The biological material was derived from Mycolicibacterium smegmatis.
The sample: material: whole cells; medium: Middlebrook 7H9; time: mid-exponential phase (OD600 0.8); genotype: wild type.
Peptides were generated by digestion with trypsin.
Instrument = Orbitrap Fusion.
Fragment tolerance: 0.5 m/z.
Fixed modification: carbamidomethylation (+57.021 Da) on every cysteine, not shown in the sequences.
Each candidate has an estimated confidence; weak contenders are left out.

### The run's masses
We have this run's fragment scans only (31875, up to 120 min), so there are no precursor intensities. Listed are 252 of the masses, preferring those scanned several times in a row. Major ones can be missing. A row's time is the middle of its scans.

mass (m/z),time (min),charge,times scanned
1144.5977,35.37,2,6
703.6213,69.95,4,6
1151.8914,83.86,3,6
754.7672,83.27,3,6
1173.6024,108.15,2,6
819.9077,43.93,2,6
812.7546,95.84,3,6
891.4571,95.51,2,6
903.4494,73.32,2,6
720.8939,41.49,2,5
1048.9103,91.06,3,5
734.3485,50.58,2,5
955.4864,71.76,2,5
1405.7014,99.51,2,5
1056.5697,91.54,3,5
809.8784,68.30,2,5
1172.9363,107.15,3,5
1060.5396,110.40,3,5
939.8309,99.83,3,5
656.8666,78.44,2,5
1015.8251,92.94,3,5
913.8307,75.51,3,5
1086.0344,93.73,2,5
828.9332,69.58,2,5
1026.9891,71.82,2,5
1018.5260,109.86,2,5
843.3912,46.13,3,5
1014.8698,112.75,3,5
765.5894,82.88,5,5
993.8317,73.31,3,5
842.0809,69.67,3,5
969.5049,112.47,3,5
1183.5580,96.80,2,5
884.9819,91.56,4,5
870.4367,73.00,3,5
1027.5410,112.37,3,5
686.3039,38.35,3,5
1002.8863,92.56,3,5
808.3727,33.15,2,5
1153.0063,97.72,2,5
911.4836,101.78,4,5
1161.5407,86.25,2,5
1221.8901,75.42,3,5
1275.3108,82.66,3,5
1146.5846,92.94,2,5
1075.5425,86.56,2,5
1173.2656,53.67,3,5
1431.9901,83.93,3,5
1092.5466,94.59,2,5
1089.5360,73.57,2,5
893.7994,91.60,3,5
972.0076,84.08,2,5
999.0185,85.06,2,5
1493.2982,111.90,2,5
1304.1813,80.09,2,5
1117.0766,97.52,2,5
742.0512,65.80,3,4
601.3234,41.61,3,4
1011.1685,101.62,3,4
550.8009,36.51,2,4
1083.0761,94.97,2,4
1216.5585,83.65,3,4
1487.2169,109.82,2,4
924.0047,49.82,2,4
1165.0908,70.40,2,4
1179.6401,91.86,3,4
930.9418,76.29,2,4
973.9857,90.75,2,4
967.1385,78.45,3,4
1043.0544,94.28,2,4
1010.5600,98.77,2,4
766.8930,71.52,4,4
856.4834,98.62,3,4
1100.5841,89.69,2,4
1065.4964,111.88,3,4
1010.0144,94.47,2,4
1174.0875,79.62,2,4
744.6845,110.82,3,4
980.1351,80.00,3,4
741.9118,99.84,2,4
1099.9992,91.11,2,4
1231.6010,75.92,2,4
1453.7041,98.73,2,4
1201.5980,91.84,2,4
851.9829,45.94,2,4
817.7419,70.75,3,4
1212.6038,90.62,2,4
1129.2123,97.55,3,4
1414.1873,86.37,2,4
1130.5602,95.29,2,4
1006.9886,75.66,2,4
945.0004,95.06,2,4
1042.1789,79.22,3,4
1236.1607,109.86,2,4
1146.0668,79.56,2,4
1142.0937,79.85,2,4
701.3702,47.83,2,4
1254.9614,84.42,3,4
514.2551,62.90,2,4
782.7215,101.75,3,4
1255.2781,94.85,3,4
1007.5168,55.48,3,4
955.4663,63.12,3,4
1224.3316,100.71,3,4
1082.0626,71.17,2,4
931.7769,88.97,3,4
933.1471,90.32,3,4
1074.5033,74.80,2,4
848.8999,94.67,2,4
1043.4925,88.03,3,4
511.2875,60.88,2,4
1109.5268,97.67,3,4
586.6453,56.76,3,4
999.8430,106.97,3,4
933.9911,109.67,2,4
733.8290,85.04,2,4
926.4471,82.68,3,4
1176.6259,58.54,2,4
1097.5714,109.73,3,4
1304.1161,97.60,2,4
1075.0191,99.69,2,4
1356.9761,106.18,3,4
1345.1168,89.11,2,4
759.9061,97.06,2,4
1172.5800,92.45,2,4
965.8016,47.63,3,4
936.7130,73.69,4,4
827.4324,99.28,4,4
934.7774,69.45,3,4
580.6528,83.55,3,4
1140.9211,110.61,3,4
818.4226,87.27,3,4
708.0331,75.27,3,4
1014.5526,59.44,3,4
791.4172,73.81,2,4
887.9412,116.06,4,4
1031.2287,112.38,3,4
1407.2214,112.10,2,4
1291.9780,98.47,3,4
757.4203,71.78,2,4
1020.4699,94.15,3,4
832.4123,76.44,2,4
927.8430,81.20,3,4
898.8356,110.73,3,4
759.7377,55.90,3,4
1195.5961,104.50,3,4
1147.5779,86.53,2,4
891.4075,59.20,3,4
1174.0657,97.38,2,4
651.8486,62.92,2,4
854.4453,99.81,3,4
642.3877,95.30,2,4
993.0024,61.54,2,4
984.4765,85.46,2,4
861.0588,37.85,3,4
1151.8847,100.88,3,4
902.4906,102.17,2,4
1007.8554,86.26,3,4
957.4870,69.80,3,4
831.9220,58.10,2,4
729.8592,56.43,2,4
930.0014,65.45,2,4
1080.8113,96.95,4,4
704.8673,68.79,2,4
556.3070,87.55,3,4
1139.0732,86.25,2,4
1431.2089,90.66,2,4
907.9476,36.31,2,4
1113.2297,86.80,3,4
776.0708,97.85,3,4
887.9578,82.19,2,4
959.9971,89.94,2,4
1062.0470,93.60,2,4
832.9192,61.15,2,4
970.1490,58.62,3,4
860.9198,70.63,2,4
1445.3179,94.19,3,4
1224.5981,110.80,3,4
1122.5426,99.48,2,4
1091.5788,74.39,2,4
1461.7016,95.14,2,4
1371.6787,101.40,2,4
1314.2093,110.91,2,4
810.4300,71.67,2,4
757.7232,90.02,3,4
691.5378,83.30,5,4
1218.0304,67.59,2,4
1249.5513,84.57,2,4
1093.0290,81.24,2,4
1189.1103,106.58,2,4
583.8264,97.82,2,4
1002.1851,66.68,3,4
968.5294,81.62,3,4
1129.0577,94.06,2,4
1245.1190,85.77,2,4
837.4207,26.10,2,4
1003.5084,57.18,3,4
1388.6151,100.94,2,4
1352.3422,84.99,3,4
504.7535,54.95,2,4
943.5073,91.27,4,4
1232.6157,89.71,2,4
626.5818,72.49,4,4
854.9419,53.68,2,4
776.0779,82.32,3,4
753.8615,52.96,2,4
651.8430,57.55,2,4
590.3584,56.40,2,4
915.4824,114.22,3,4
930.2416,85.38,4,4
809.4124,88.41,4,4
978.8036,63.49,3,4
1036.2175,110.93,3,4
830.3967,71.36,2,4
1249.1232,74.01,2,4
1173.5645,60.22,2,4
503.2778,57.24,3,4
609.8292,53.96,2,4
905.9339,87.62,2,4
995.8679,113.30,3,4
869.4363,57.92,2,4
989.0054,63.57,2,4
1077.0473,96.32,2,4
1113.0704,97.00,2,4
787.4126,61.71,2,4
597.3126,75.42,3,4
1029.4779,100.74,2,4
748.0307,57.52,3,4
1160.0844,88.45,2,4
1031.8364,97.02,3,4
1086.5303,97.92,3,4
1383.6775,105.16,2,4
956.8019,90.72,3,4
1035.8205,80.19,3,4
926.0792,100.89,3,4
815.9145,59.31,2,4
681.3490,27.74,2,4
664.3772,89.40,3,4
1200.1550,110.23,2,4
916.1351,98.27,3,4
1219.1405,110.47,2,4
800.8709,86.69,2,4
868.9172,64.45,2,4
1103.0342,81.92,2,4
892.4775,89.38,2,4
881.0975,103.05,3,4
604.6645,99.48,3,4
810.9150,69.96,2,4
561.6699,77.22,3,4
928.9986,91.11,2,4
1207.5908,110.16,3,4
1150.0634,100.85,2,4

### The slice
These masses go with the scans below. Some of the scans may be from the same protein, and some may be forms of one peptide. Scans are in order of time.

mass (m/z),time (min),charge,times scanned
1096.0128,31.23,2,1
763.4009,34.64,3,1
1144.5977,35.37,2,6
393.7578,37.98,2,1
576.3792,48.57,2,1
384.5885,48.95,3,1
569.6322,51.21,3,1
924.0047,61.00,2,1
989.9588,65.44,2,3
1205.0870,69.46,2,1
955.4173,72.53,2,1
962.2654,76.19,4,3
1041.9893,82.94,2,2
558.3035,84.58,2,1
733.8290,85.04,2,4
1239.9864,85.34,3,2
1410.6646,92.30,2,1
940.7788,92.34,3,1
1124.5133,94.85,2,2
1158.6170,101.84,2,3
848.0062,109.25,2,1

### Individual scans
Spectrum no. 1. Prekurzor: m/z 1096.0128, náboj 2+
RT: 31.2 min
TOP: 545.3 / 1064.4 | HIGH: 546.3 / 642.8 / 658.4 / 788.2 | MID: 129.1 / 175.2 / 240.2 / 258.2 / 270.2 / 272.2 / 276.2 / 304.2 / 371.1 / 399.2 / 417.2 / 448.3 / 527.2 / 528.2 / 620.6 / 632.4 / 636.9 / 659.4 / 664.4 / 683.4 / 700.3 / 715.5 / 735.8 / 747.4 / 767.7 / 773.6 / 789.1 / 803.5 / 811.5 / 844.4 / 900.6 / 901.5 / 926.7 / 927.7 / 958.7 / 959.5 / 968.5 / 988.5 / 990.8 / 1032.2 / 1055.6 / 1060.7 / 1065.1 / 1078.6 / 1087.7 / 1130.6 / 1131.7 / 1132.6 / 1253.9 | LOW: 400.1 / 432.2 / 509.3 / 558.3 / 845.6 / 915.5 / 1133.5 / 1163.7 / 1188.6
Matches:
- M(ox)RQEADKLTEEADLPGDEK (99%)
Protein: CsbD-like protein (MSMEI_1907, I7G6X8)
Assignments: 129.1 y1-18, 258.2 y2-18, 276.2 y2 or a2, 304.2 b2, 432.2 b3, 448.3 y4, 527.2 y5-18, 545.3 y5, 546.3 y5 isotope, 632.4 b5, 658.4 y6, 659.4 y6 isotope, 747.4 b6, 767.7 b13^2, 773.6 y7, 844.4 y8, 958.7 b17^2, 988.5 b8

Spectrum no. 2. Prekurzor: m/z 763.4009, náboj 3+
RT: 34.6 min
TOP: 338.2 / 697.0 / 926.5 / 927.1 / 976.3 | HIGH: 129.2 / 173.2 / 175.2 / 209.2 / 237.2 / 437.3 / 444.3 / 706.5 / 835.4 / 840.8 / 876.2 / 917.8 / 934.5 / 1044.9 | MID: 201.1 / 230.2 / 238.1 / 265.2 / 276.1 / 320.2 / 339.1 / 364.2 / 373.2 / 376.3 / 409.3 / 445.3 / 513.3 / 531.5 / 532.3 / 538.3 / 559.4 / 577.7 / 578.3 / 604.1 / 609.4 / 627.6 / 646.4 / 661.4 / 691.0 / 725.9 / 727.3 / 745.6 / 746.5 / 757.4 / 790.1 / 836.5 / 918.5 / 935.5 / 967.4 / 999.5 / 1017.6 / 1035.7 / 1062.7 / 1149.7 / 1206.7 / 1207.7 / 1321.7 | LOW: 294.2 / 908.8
Matches:
- TVHVTATKEDGSKVEFDAVVR (99%)
Protein: Aconitate hydratase A (acnA, A0QX20)
Assignments: 173.2 a2, 175.2 y1, 201.1 b2, 320.2 b3-18, 338.2 b3, 373.2 y3, 409.3 a4, 437.3 b4, 444.3 y4, 445.3 y4 isotope, 538.3 b5, 559.4 y5, 604.1 y11^2, 609.4 b6, 661.4 y12^2, 697.0 y19^3, 706.5 y6, 725.9 y13^2, 727.3 b14^2, 757.4 precursor-18^3, 790.1 y14^2, 835.4 y7, 836.5 y7 isotope, 840.8 y15^2, 876.2 y16^2, 926.5 y17^2, 934.5 y8, 935.5 y8 isotope, 976.3 y18^2, 1035.7 y19-18^2, 1044.9 y19^2, 1062.7 y9, 1149.7 y10, 1206.7 y11, 1207.7 y11 isotope, 1321.7 y12

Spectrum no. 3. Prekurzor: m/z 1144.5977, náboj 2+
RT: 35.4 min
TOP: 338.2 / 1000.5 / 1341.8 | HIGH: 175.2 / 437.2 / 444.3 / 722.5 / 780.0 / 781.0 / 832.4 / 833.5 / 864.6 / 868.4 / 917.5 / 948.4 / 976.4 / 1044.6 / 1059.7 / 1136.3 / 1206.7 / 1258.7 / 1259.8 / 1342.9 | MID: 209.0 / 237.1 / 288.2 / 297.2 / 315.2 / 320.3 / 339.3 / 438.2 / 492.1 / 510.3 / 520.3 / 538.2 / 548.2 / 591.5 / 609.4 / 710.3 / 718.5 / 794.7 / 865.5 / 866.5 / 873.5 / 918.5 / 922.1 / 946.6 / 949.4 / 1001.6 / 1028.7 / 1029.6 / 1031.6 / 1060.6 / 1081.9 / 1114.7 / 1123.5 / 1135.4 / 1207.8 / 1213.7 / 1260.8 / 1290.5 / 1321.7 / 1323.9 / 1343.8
The same neutral mass as scan 2, in a different charge state. Shared peaks include scan 2's b3, b4, b5, b6, y1, y4, y11 and y12.
Matches:
- TVHVTATKEDGSKVEFDAVVR (99%)
Protein: Aconitate hydratase A (acnA, A0QX20)
Assignments: 175.2 y1, 338.2 b3, 437.2 b4, 438.2 b4 isotope, 444.3 y4, 510.3 a5, 520.3 b5-18, 538.2 b5, 609.4 b6, 710.3 b7, 917.5 y8-17 or y17-18^2, 1044.6 y19^2 or y9-18, 1206.7 y11, 1207.8 y11 isotope, 1321.7 y12

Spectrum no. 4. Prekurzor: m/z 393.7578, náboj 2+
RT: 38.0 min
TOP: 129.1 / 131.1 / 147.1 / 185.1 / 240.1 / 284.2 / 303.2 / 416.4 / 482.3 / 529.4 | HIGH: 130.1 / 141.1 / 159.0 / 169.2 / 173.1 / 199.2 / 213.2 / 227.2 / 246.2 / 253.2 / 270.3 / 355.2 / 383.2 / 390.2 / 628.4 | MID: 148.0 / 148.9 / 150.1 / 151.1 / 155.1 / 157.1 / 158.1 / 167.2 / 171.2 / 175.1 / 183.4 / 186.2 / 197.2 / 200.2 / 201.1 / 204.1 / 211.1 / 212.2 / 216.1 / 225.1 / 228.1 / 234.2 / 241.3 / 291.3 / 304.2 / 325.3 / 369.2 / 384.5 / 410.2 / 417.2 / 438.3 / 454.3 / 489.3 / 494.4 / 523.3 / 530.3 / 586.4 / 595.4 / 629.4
Matches:
- GTVLLGVK (99%)
Protein: Aconitate hydratase A (acnA, A0QX20)
Assignments: 129.1 y1-18, 131.1 a2, 141.1 b2-18, 147.1 y1, 159.0 b2, 240.1 b3-18, 246.2 y2, 303.2 y3, 416.4 y4, 417.2 y4 isotope, 523.3 b6-18, 529.4 y5, 530.3 y5 isotope, 628.4 y6, 629.4 y6 isotope

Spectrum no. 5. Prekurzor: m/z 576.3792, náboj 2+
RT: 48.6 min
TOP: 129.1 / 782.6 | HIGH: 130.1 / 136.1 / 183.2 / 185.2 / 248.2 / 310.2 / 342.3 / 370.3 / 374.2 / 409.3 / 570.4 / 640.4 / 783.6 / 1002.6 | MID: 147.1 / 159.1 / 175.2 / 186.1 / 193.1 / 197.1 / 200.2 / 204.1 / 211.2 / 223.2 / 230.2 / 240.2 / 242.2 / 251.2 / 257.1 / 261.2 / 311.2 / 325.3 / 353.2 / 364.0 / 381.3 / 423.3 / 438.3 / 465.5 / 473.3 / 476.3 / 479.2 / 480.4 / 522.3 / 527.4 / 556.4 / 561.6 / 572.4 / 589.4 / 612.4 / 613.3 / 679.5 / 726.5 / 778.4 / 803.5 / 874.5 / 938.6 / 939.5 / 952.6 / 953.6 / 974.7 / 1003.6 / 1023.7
Matches:
- KAGIPLVVLGGK (99%)
Protein: Aconitate hydratase A (acnA, A0QX20)
Assignments: 129.1 y1-18, 147.1 y1, 183.2 b2-17, 200.2 b2, 204.1 y2, 240.2 b3-17, 257.1 b3, 261.2 y3, 342.3 a4, 353.2 b4-17, 370.3 b4, 374.2 y4, 473.3 y5, 572.4 y6, 679.5 b7, 778.4 b8, 782.6 y8, 783.6 y8 isotope, 952.6 y10, 953.6 y10 isotope, 1023.7 y11

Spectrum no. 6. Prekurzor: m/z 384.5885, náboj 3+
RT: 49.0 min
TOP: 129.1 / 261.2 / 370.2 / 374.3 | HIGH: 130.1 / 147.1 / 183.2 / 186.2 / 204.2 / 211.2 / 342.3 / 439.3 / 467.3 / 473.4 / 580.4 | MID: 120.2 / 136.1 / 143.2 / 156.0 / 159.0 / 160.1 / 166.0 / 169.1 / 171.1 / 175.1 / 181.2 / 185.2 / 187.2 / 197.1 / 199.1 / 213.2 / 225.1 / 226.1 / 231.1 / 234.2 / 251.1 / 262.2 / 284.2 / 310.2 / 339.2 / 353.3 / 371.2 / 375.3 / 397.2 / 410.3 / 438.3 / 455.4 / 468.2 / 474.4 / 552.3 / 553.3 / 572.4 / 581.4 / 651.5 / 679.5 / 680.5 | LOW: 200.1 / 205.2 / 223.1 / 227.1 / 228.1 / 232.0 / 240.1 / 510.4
Same neutral mass as scan 5, in a different charge state and at about the same time. Recurring here: that scan's b4, b7, y1, y2, y3, y4, y5 and y6.
Matches:
- KAGIPLVVLGGK (99%)
Protein: Aconitate hydratase A (acnA, A0QX20)
Assignments: 129.1 y1-18 or b3^2, 147.1 y1, 183.2 b2-17, 204.2 y2, 234.2 b5^2, 261.2 y3, 342.3 a4, 353.3 b4-17, 370.2 b4, 371.2 b4 isotope, 374.3 y4, 375.3 y4 isotope, 455.4 y5-18, 467.3 b5, 468.2 b5 isotope, 473.4 y5, 474.4 y5 isotope, 572.4 y6, 580.4 b6, 679.5 b7

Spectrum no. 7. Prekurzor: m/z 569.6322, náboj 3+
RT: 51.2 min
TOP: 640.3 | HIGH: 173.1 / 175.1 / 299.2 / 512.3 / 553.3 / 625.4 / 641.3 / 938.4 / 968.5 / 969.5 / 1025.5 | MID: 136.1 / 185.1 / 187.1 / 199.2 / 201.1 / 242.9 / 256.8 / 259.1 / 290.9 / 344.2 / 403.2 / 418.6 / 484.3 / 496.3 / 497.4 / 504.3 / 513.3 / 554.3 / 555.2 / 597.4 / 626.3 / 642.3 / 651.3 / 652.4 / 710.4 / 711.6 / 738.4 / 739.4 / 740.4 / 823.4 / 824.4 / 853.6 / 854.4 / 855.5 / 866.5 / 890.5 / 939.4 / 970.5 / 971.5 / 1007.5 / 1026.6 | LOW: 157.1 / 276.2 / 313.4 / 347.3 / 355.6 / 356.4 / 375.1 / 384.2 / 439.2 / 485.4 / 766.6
Matches:
- LRNQLLDDVSGGYTR (99%)
Protein: Aconitate hydratase A (acnA, A0QX20)
Assignments: 136.1 immonium Y, 157.1 y1-18, 175.1 y1, 256.8 b4^2, 259.1 y2-17, 276.2 y2, 313.4 b5^2, 384.2 b3, 439.2 y3, 496.3 y4, 512.3 b4, 513.3 b4 isotope, 553.3 y5, 554.3 y5 isotope, 597.4 a5 or b11-18^2, 625.4 b5, 626.3 b5 isotope, 640.3 y6, 641.3 y6 isotope, 738.4 b6, 739.4 y7, 853.6 b7, 854.4 y8, 855.5 y8 isotope, 968.5 b8, 969.5 y9, 970.5 y9 isotope

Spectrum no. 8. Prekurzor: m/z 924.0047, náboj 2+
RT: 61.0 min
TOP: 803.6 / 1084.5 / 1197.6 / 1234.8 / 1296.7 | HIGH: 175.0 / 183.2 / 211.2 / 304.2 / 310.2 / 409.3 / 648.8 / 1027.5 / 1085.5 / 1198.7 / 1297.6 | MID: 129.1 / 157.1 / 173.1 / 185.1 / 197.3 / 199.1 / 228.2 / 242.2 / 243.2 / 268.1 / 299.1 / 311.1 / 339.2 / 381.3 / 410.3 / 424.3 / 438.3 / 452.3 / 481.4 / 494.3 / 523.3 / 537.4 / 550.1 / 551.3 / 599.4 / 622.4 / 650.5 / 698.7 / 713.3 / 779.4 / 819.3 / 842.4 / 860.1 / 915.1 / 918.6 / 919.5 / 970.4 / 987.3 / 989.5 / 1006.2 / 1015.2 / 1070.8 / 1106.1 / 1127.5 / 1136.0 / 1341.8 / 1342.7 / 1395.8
Matches:
- AGIPLVVLGGKEYGSGSSR (99%)
Protein: Aconitate hydratase A (acnA, A0QX20)
Assignments: 129.1 b2, 157.1 y1-18, 175.0 y1, 242.2 b3, 339.2 b4, 424.3 a5, 452.3 b5, 494.3 b11-18^2, 523.3 a6, 551.3 b6, 599.4 y12^2, 622.4 a7, 648.8 y13^2, 650.5 b7, 698.7 y14^2, 713.3 y7, 803.6 y16^2, 842.4 y8, 860.1 y17^2, 915.1 precursor-18^2, 970.4 y9, 1027.5 y10, 1084.5 y11, 1085.5 y11 isotope, 1197.6 y12, 1198.7 y12 isotope, 1296.7 y13, 1297.6 y13 isotope, 1395.8 y14

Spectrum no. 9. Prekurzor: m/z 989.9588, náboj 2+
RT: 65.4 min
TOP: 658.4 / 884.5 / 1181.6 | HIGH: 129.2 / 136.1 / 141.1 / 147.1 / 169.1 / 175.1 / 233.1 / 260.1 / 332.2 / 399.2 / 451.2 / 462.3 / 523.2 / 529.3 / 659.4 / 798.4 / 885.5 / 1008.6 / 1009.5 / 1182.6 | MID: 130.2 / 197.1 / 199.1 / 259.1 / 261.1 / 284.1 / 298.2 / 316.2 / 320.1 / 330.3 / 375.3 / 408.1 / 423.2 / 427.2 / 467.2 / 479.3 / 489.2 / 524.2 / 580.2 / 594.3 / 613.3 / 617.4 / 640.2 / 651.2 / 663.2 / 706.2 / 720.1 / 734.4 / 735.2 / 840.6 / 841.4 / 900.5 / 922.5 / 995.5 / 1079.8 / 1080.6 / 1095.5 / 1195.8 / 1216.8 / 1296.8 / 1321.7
Matches:
- APYFDGM(ox)PAEPEPVSDIK (99%)
Protein: Aconitate hydratase A (acnA, A0QX20)
Assignments: 129.2 y1-18, 136.1 immonium Y, 141.1 a2, 147.1 y1, 169.1 b2, 260.1 y2, 332.2 b3, 375.3 y3, 451.2 a4, 462.3 y4, 479.3 b4, 594.3 b5, 651.2 b6, 658.4 y6, 659.4 y6 isotope, 798.4 b7, 884.5 y8, 885.5 y8 isotope, 995.5 y9-18, 1095.5 b10, 1181.6 y11, 1182.6 y11 isotope, 1321.7 b12

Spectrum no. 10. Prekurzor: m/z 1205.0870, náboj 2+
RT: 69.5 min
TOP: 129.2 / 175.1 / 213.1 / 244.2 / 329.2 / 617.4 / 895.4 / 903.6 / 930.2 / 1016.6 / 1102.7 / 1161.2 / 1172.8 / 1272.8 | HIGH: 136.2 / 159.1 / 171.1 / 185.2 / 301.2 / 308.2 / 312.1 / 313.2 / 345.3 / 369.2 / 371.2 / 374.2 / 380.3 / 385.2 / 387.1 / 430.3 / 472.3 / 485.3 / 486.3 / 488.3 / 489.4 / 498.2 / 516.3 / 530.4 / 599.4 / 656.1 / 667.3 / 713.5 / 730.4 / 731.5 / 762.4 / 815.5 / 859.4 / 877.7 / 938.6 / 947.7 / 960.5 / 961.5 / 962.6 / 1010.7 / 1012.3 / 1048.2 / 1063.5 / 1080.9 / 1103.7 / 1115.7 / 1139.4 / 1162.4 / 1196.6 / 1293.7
Matches:
- LDGTETYDIEGIEELNSGKTPK (99%)
Protein: Aconitate hydratase A (acnA, A0QX20)
Assignments: 129.2 y1-18, 136.2 immonium Y, 244.2 y2, 345.3 y3, 387.1 b4, 498.2 b5-18, 516.3 b5, 530.4 y5, 617.4 y6, 731.5 y7, 762.4 b7-18, 815.5 y15^2, 895.4 b8, 947.7 y17^2, 1012.3 y18^2, 1102.7 y10, 1103.7 y10 isotope, 1272.8 y12

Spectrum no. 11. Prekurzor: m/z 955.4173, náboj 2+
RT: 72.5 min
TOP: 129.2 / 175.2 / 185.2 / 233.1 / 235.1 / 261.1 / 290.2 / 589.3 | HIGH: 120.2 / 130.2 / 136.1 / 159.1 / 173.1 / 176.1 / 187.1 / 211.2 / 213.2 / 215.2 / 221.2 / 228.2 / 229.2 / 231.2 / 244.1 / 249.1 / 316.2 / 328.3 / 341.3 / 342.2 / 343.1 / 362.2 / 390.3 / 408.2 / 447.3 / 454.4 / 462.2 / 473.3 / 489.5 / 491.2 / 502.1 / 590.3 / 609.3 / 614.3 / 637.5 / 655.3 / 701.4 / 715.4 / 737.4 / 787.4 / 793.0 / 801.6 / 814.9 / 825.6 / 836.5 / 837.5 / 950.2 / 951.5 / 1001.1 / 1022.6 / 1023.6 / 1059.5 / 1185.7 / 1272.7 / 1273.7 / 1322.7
Matches:
- EMFTESYADVFKGDDR (99%)
Protein: Aconitate hydratase A (acnA, A0QX20)
Assignments: 120.2 immonium F, 136.1 immonium Y, 175.2 y1, 233.1 a2, 261.1 b2, 290.2 y2, 390.3 b3-18, 408.2 b3, 462.2 y4, 491.2 b4-18, 701.4 y12^2, 737.4 y6, 825.6 y14^2, 836.5 y7, 837.5 y7 isotope, 951.5 y8, 1022.6 y9, 1023.6 y9 isotope, 1185.7 y10, 1272.7 y11

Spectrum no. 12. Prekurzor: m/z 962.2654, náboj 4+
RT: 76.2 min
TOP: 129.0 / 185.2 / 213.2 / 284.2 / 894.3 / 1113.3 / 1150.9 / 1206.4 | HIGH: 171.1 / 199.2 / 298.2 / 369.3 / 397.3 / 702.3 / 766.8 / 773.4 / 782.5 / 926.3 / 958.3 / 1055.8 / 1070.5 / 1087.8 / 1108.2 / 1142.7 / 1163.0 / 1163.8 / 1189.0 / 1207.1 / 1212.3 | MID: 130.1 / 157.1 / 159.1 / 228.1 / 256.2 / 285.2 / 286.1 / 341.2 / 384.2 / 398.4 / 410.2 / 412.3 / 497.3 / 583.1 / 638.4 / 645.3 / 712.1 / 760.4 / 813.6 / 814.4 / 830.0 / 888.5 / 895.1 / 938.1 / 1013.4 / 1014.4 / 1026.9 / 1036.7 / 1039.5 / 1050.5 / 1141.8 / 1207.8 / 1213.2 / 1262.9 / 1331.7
Matches:
- VLALLGDSVTTDHISPAGAIKPGTPAAQYLDANGVERK (99%)
Protein: Aconitate hydratase A (acnA, A0QX20)
Assignments: 129.0 y1-18, 185.2 a2, 213.2 b2, 256.2 a3, 284.2 b3, 369.3 a4, 397.3 b4, 398.4 b4 isotope, 583.1 y10^2, 702.3 y6, 773.4 y7, 888.5 y8, 894.3 y17^2, 926.3 y27^3, 1026.9 y30^3, 1050.5 y20^2, 1055.8 y31^3, 1070.5 b11, 1113.3 y33^3, 1150.9 y34^3, 1163.0 y23^2, 1206.4 y24^2, 1207.1 b25^2, 1212.3 y36^3, 1262.9 y25^2

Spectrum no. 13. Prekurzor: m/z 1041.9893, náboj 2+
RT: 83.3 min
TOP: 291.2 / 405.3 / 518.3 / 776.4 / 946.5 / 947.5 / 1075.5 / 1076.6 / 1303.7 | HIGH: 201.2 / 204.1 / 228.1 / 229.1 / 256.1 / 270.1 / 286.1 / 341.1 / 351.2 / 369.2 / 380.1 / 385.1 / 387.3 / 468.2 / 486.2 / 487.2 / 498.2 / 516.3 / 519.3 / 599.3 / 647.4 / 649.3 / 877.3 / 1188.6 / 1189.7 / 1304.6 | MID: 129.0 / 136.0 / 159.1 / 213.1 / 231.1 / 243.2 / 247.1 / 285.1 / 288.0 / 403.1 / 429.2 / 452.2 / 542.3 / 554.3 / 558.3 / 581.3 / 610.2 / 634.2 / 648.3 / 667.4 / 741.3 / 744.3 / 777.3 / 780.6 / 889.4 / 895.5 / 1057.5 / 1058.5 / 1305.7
Relative to scan 10, this peptide measures about 326.20 Da lighter. Shared peaks include that scan's b5 and b8. Moved by the same mass: that scan's y5 to 204.1 (y2 here), y6 to 291.2 (y3 here), y7 to 405.3 (y4 here), y10 to 776.4 (y7 here), y12 to 946.5 (y9 here).
Matches:
- LDGTETYDIEGIEELNSGK (99%)
Protein: Aconitate hydratase A (acnA, A0QX20)
Assignments: 136.0 immonium Y, 201.2 a2, 204.1 y2, 229.1 b2, 286.1 b3, 291.2 y3, 369.2 b4-18, 387.3 b4 or y4-18, 405.3 y4, 498.2 b5-18, 516.3 b5, 518.3 y5, 519.3 y5 isotope, 599.3 b6-18, 647.4 y6, 648.3 y6 isotope, 776.4 y7, 777.3 y7 isotope, 877.3 b8-18, 889.4 y8, 895.5 b8, 946.5 y9, 947.5 y9 isotope, 1057.5 y10-18, 1075.5 y10, 1076.6 y10 isotope, 1188.6 y11, 1189.7 y11 isotope, 1303.7 y12, 1304.6 y12 isotope

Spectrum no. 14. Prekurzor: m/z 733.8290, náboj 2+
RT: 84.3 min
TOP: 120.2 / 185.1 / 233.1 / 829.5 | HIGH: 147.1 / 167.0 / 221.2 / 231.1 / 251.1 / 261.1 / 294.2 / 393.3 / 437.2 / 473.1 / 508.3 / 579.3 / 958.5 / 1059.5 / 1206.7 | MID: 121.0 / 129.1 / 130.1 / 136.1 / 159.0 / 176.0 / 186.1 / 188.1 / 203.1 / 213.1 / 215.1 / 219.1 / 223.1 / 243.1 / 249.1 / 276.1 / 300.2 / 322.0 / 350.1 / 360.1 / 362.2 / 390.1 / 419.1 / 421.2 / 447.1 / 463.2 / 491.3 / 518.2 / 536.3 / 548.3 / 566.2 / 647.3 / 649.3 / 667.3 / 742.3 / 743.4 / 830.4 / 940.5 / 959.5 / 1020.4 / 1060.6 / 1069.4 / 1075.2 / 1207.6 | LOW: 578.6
Against scan 11, this peptide measures about 443.18 Da lighter. The peaks in common include that scan's b2. Shifted by that mass: that scan's y6 to 294.2 (y2 here), y7 to 393.3 (y3 here), y8 to 508.3 (y4 here), y9 to 579.3 (y5 here), y10 to 742.3 (y6 here).
Matches:
- EMFTESYADVFK (99%)
Protein: Aconitate hydratase A (acnA, A0QX20)
Assignments: 120.2 immonium F, 129.1 y1-18, 136.1 immonium Y, 147.1 y1, 233.1 a2, 243.1 b2-18, 261.1 b2, 276.1 y2-18, 294.2 y2, 390.1 b3-18, 393.3 y3, 491.3 y4-17 or b4-18, 508.3 y4, 579.3 y5, 742.3 y6, 743.4 y6 isotope, 829.5 y7, 830.4 y7 isotope, 940.5 y8-18, 958.5 y8, 959.5 b8, 1059.5 y9, 1060.6 y9 isotope, 1206.7 y10, 1207.6 y10 isotope

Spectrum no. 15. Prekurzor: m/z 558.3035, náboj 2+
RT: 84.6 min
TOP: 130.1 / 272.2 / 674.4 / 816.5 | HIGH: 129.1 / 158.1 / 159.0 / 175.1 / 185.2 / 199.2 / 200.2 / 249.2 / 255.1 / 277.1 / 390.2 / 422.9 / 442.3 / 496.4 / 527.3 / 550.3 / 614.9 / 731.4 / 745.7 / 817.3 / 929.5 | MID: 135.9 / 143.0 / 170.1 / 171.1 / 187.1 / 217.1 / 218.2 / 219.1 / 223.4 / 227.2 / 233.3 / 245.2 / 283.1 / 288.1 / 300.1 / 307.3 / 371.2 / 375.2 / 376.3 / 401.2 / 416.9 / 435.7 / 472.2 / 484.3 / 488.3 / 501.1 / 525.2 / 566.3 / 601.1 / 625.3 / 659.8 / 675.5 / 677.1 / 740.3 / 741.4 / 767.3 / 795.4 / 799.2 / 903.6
Matches:
- WLAAWLAER (99%)
Protein: Amidase, hydantoinase/carbamoylase (MSMEI_3921, I7GCP3)
Assignments: 175.1 y1, 272.2 a2, 300.1 b2, 371.2 b3, 375.2 y3, 442.3 b4, 488.3 y4, 674.4 y5, 675.5 y5 isotope, 741.4 b6, 816.5 y7, 817.3 y7 isotope, 929.5 y8

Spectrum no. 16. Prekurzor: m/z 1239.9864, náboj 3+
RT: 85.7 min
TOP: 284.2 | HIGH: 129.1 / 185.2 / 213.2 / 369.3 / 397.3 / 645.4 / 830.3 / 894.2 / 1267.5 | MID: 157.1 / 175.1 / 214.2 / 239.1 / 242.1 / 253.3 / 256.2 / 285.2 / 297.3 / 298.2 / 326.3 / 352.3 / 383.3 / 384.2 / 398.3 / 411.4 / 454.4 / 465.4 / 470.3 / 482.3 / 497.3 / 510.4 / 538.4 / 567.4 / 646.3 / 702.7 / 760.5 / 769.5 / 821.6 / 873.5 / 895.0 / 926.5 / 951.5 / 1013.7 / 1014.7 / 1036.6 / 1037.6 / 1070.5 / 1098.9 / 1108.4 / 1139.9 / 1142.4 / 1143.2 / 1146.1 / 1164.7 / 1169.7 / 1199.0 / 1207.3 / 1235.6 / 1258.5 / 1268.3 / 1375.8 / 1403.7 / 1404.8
Compared with scan 12, the neutral mass is about 128.10 Da lighter. The peaks in common include scan 12's b2, b3 and b4. Moved by the same mass, divided by the ion's charge: that scan's y7 to 645.4 (y6 here), y8 to 760.5 (y7 here), y17^2 to 830.3 (y16^2 here), y24^2 to 1142.4 (y23^2 here).
Matches:
- VLALLGDSVTTDHISPAGAIKPGTPAAQYLDANGVER (99%)
Protein: Aconitate hydratase A (acnA, A0QX20)
Assignments: 157.1 y1-18, 175.1 y1, 185.2 a2, 213.2 b2, 256.2 a3, 284.2 b3, 369.3 a4, 397.3 b4, 398.3 b4 isotope, 482.3 a5, 510.4 b5, 567.4 b6, 645.4 y6, 646.3 y6 isotope, 702.7 y13^2, 760.5 y7, 769.5 b8, 830.3 y16^2, 873.5 y8, 894.2 y17^2, 1014.7 y20^2, 1036.6 y9, 1037.6 y9 isotope, 1098.9 y22^2 or b23-18^2, 1142.4 y23^2, 1164.7 y10, 1235.6 y11, 1267.5 y25^2, 1403.7 y13, 1404.8 y13 isotope

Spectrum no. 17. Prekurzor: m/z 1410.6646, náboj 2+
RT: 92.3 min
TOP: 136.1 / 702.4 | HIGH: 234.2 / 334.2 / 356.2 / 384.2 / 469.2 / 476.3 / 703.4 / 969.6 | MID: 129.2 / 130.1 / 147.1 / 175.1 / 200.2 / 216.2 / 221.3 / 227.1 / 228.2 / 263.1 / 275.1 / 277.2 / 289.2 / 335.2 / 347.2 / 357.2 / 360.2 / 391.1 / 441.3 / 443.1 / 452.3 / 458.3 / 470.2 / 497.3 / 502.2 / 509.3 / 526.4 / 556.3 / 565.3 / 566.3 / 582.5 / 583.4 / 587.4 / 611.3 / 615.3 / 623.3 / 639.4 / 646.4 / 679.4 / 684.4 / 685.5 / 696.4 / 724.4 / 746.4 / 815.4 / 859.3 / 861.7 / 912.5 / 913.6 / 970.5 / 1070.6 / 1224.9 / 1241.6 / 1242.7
Matches:
- LGYYLGGYGCTTCIGNTGPLPEEISK (99%)
Protein: Aconitate hydratase A (acnA, A0QX20)
Assignments: 129.2 y1-18, 136.1 immonium Y, 147.1 y1, 216.2 y2-18, 234.2 y2, 334.2 b3, 347.2 y3, 458.3 y4-18, 469.2 a4, 476.3 y4, 497.3 b4, 639.4 a6, 684.4 y6-18, 685.5 y6-18 isotope, 696.4 a7, 702.4 y6, 703.4 y6 isotope, 724.4 b7, 815.4 y7, 912.5 y8, 913.6 y8 isotope, 969.6 y9, 970.5 y9 isotope, 1070.6 y10, 1241.6 y12, 1242.7 y12 isotope

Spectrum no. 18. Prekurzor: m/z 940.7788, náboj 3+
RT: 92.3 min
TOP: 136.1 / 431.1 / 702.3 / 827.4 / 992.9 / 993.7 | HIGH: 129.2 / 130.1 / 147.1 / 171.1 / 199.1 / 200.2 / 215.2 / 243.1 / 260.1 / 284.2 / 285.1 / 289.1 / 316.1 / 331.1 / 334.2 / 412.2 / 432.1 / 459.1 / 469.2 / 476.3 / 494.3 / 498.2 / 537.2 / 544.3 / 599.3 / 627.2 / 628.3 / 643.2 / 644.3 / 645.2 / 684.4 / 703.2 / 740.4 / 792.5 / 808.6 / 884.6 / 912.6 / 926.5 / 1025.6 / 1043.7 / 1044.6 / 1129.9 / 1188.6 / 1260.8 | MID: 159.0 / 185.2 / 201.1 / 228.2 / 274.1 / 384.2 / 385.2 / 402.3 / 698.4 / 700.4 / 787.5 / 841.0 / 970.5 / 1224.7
The same neutral mass as scan 17, at another charge and at about the same time. Shared peaks include that scan's b3, y1, y4, y6 and y8.
Matches:
- LGYYLGGYGCTTCIGNTGPLPEEISK (90%)
Protein: Aconitate hydratase A (acnA, A0QX20)
Assignments: 129.2 y1-18, 136.1 immonium Y, 147.1 y1, 171.1 b2, 316.1 b3-18, 334.2 b3, 459.1 y4-17, 469.2 a4, 476.3 y4, 702.3 y6, 703.2 y6 isotope, 808.6 y15^2, 912.6 y8, 926.5 b17^2, 1224.7 y12-17

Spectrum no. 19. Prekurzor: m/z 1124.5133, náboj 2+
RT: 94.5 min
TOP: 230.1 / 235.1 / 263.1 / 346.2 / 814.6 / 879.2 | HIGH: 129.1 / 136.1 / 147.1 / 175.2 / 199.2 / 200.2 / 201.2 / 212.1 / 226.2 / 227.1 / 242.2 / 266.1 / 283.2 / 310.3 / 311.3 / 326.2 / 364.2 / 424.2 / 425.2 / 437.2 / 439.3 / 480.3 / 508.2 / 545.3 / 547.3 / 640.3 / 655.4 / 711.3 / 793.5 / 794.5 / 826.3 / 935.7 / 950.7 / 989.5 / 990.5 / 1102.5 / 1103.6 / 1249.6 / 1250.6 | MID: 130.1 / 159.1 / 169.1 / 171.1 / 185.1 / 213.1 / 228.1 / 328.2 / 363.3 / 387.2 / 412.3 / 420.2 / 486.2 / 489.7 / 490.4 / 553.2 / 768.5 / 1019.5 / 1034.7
Matches:
- DFTQPGGPQAFIYDASENYK (99%)
Protein: Aconitate hydratase A (acnA, A0QX20)
Assignments: 129.1 y1-18, 136.1 immonium Y, 147.1 y1, 235.1 a2, 263.1 b2, 310.3 y2, 346.2 b3-18, 364.2 b3, 424.2 y3, 553.2 y4, 640.3 y5, 711.3 y6, 826.3 y7, 879.2 y16^2, 989.5 y8, 1102.5 y9, 1103.6 y9 isotope, 1249.6 y10, 1250.6 y10 isotope

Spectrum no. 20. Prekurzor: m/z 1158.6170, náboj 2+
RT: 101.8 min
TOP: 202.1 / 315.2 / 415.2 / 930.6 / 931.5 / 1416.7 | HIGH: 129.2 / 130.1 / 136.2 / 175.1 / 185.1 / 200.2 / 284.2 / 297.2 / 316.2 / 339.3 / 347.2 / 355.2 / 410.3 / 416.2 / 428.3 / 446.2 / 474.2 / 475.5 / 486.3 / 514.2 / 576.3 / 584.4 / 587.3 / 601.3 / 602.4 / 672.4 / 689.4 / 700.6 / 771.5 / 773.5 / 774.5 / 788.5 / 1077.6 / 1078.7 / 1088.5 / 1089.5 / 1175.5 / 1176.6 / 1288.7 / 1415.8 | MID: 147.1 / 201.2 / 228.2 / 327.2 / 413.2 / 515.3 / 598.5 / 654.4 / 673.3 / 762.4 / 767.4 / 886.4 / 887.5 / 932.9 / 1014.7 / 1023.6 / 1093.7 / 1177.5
Matches:
- SNLIGM(ox)GVIPLQFPAGESAASLK (99%)
Protein: Aconitate hydratase A (acnA, A0QX20)
Assignments: 129.2 y1-18, 147.1 y1, 185.1 b2-17, 202.1 b2, 297.2 b3-18, 315.2 b3, 347.2 y3, 410.3 b4-18, 428.3 b4, 576.3 y6, 672.4 b7-17, 673.3 b7-17 isotope, 689.4 b7, 762.4 y8, 771.5 b8-17, 788.5 b8, 930.6 y10, 931.5 y10 isotope, 1077.6 y11, 1078.7 y11 isotope, 1093.7 b11-18, 1415.8 y14, 1416.7 y14 isotope

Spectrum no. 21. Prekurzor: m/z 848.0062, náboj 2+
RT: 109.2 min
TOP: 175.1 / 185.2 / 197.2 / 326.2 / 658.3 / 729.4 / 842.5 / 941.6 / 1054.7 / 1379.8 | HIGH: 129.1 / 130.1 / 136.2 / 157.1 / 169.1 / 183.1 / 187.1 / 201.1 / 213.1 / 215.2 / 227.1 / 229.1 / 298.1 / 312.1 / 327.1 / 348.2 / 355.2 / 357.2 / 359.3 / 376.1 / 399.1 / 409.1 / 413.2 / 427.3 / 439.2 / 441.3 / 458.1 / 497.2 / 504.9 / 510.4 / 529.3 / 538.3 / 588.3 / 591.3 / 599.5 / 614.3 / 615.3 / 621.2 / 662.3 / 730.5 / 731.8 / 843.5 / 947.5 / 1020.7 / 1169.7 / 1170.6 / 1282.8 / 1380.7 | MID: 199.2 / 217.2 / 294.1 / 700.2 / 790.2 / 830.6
Matches:
- ITTPLDLVLAEAVLAR (99%)
Protein: 2-C-methyl-D-erythritol 4-phosphate cytidylyltransferase (ispD, A0R560)
Assignments: 157.1 y1-18, 175.1 y1, 187.1 a2, 197.2 b2-18, 215.2 b2, 229.1 y2-17, 298.1 b3-18, 359.3 y3, 413.2 b4, 441.3 y4-17, 529.3 y5, 658.3 y6, 729.4 y7, 730.5 y7 isotope, 842.5 y8, 843.5 y8 isotope, 941.6 y9, 1054.7 y10, 1169.7 y11, 1170.6 y11 isotope, 1282.8 y12, 1379.8 y13, 1380.7 y13 isotope

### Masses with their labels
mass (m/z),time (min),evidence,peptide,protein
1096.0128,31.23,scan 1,M(ox)RQEADKLTEEADLPGDEK,CsbD-like protein (I7G6X8)
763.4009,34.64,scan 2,TVHVTATKEDGSKVEFDAVVR,acnA
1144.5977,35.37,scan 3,TVHVTATKEDGSKVEFDAVVR,acnA
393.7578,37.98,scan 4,GTVLLGVK,acnA
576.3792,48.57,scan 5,KAGIPLVVLGGK,acnA
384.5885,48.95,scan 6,KAGIPLVVLGGK,acnA
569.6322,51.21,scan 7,LRNQLLDDVSGGYTR,acnA
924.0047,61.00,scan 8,AGIPLVVLGGKEYGSGSSR,acnA
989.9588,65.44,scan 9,APYFDGM(ox)PAEPEPVSDIK,acnA
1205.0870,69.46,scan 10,LDGTETYDIEGIEELNSGKTPK,acnA
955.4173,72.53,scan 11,EMFTESYADVFKGDDR,acnA
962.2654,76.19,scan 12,VLALLGDSVTTDHISPAGAIKPGTPAAQYLDANGVERK,acnA
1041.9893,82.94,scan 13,LDGTETYDIEGIEELNSGK,acnA
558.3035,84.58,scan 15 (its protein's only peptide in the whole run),WLAAWLAER,"Amidase, hydantoinase/carbamoylase (I7GCP3) (rests on one peptide)"
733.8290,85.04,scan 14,EMFTESYADVFK,acnA
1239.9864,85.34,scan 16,VLALLGDSVTTDHISPAGAIKPGTPAAQYLDANGVER,acnA
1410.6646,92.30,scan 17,LGYYLGGYGCTTCIGNTGPLPEEISK,acnA
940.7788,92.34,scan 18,LGYYLGGYGCTTCIGNTGPLPEEISK,acnA
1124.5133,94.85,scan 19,DFTQPGGPQAFIYDASENYK,acnA
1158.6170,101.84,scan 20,SNLIGM(ox)GVIPLQFPAGESAASLK,acnA
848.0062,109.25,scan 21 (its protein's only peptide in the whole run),ITTPLDLVLAEAVLAR,ispD (rests on one peptide)

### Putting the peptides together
- Scans 2, 3, 4, 5, 6, 7, 8, 9, 10, 11, 12, 13, 14, 16, 17, 18, 19 and 20: 15 peptides of Aconitate hydratase A (acnA, A0QX20). These scans cover residues 535-560, 648-663, 687-704, 708-745, 770-824, 830-837 and 850-915 of its 943 residues.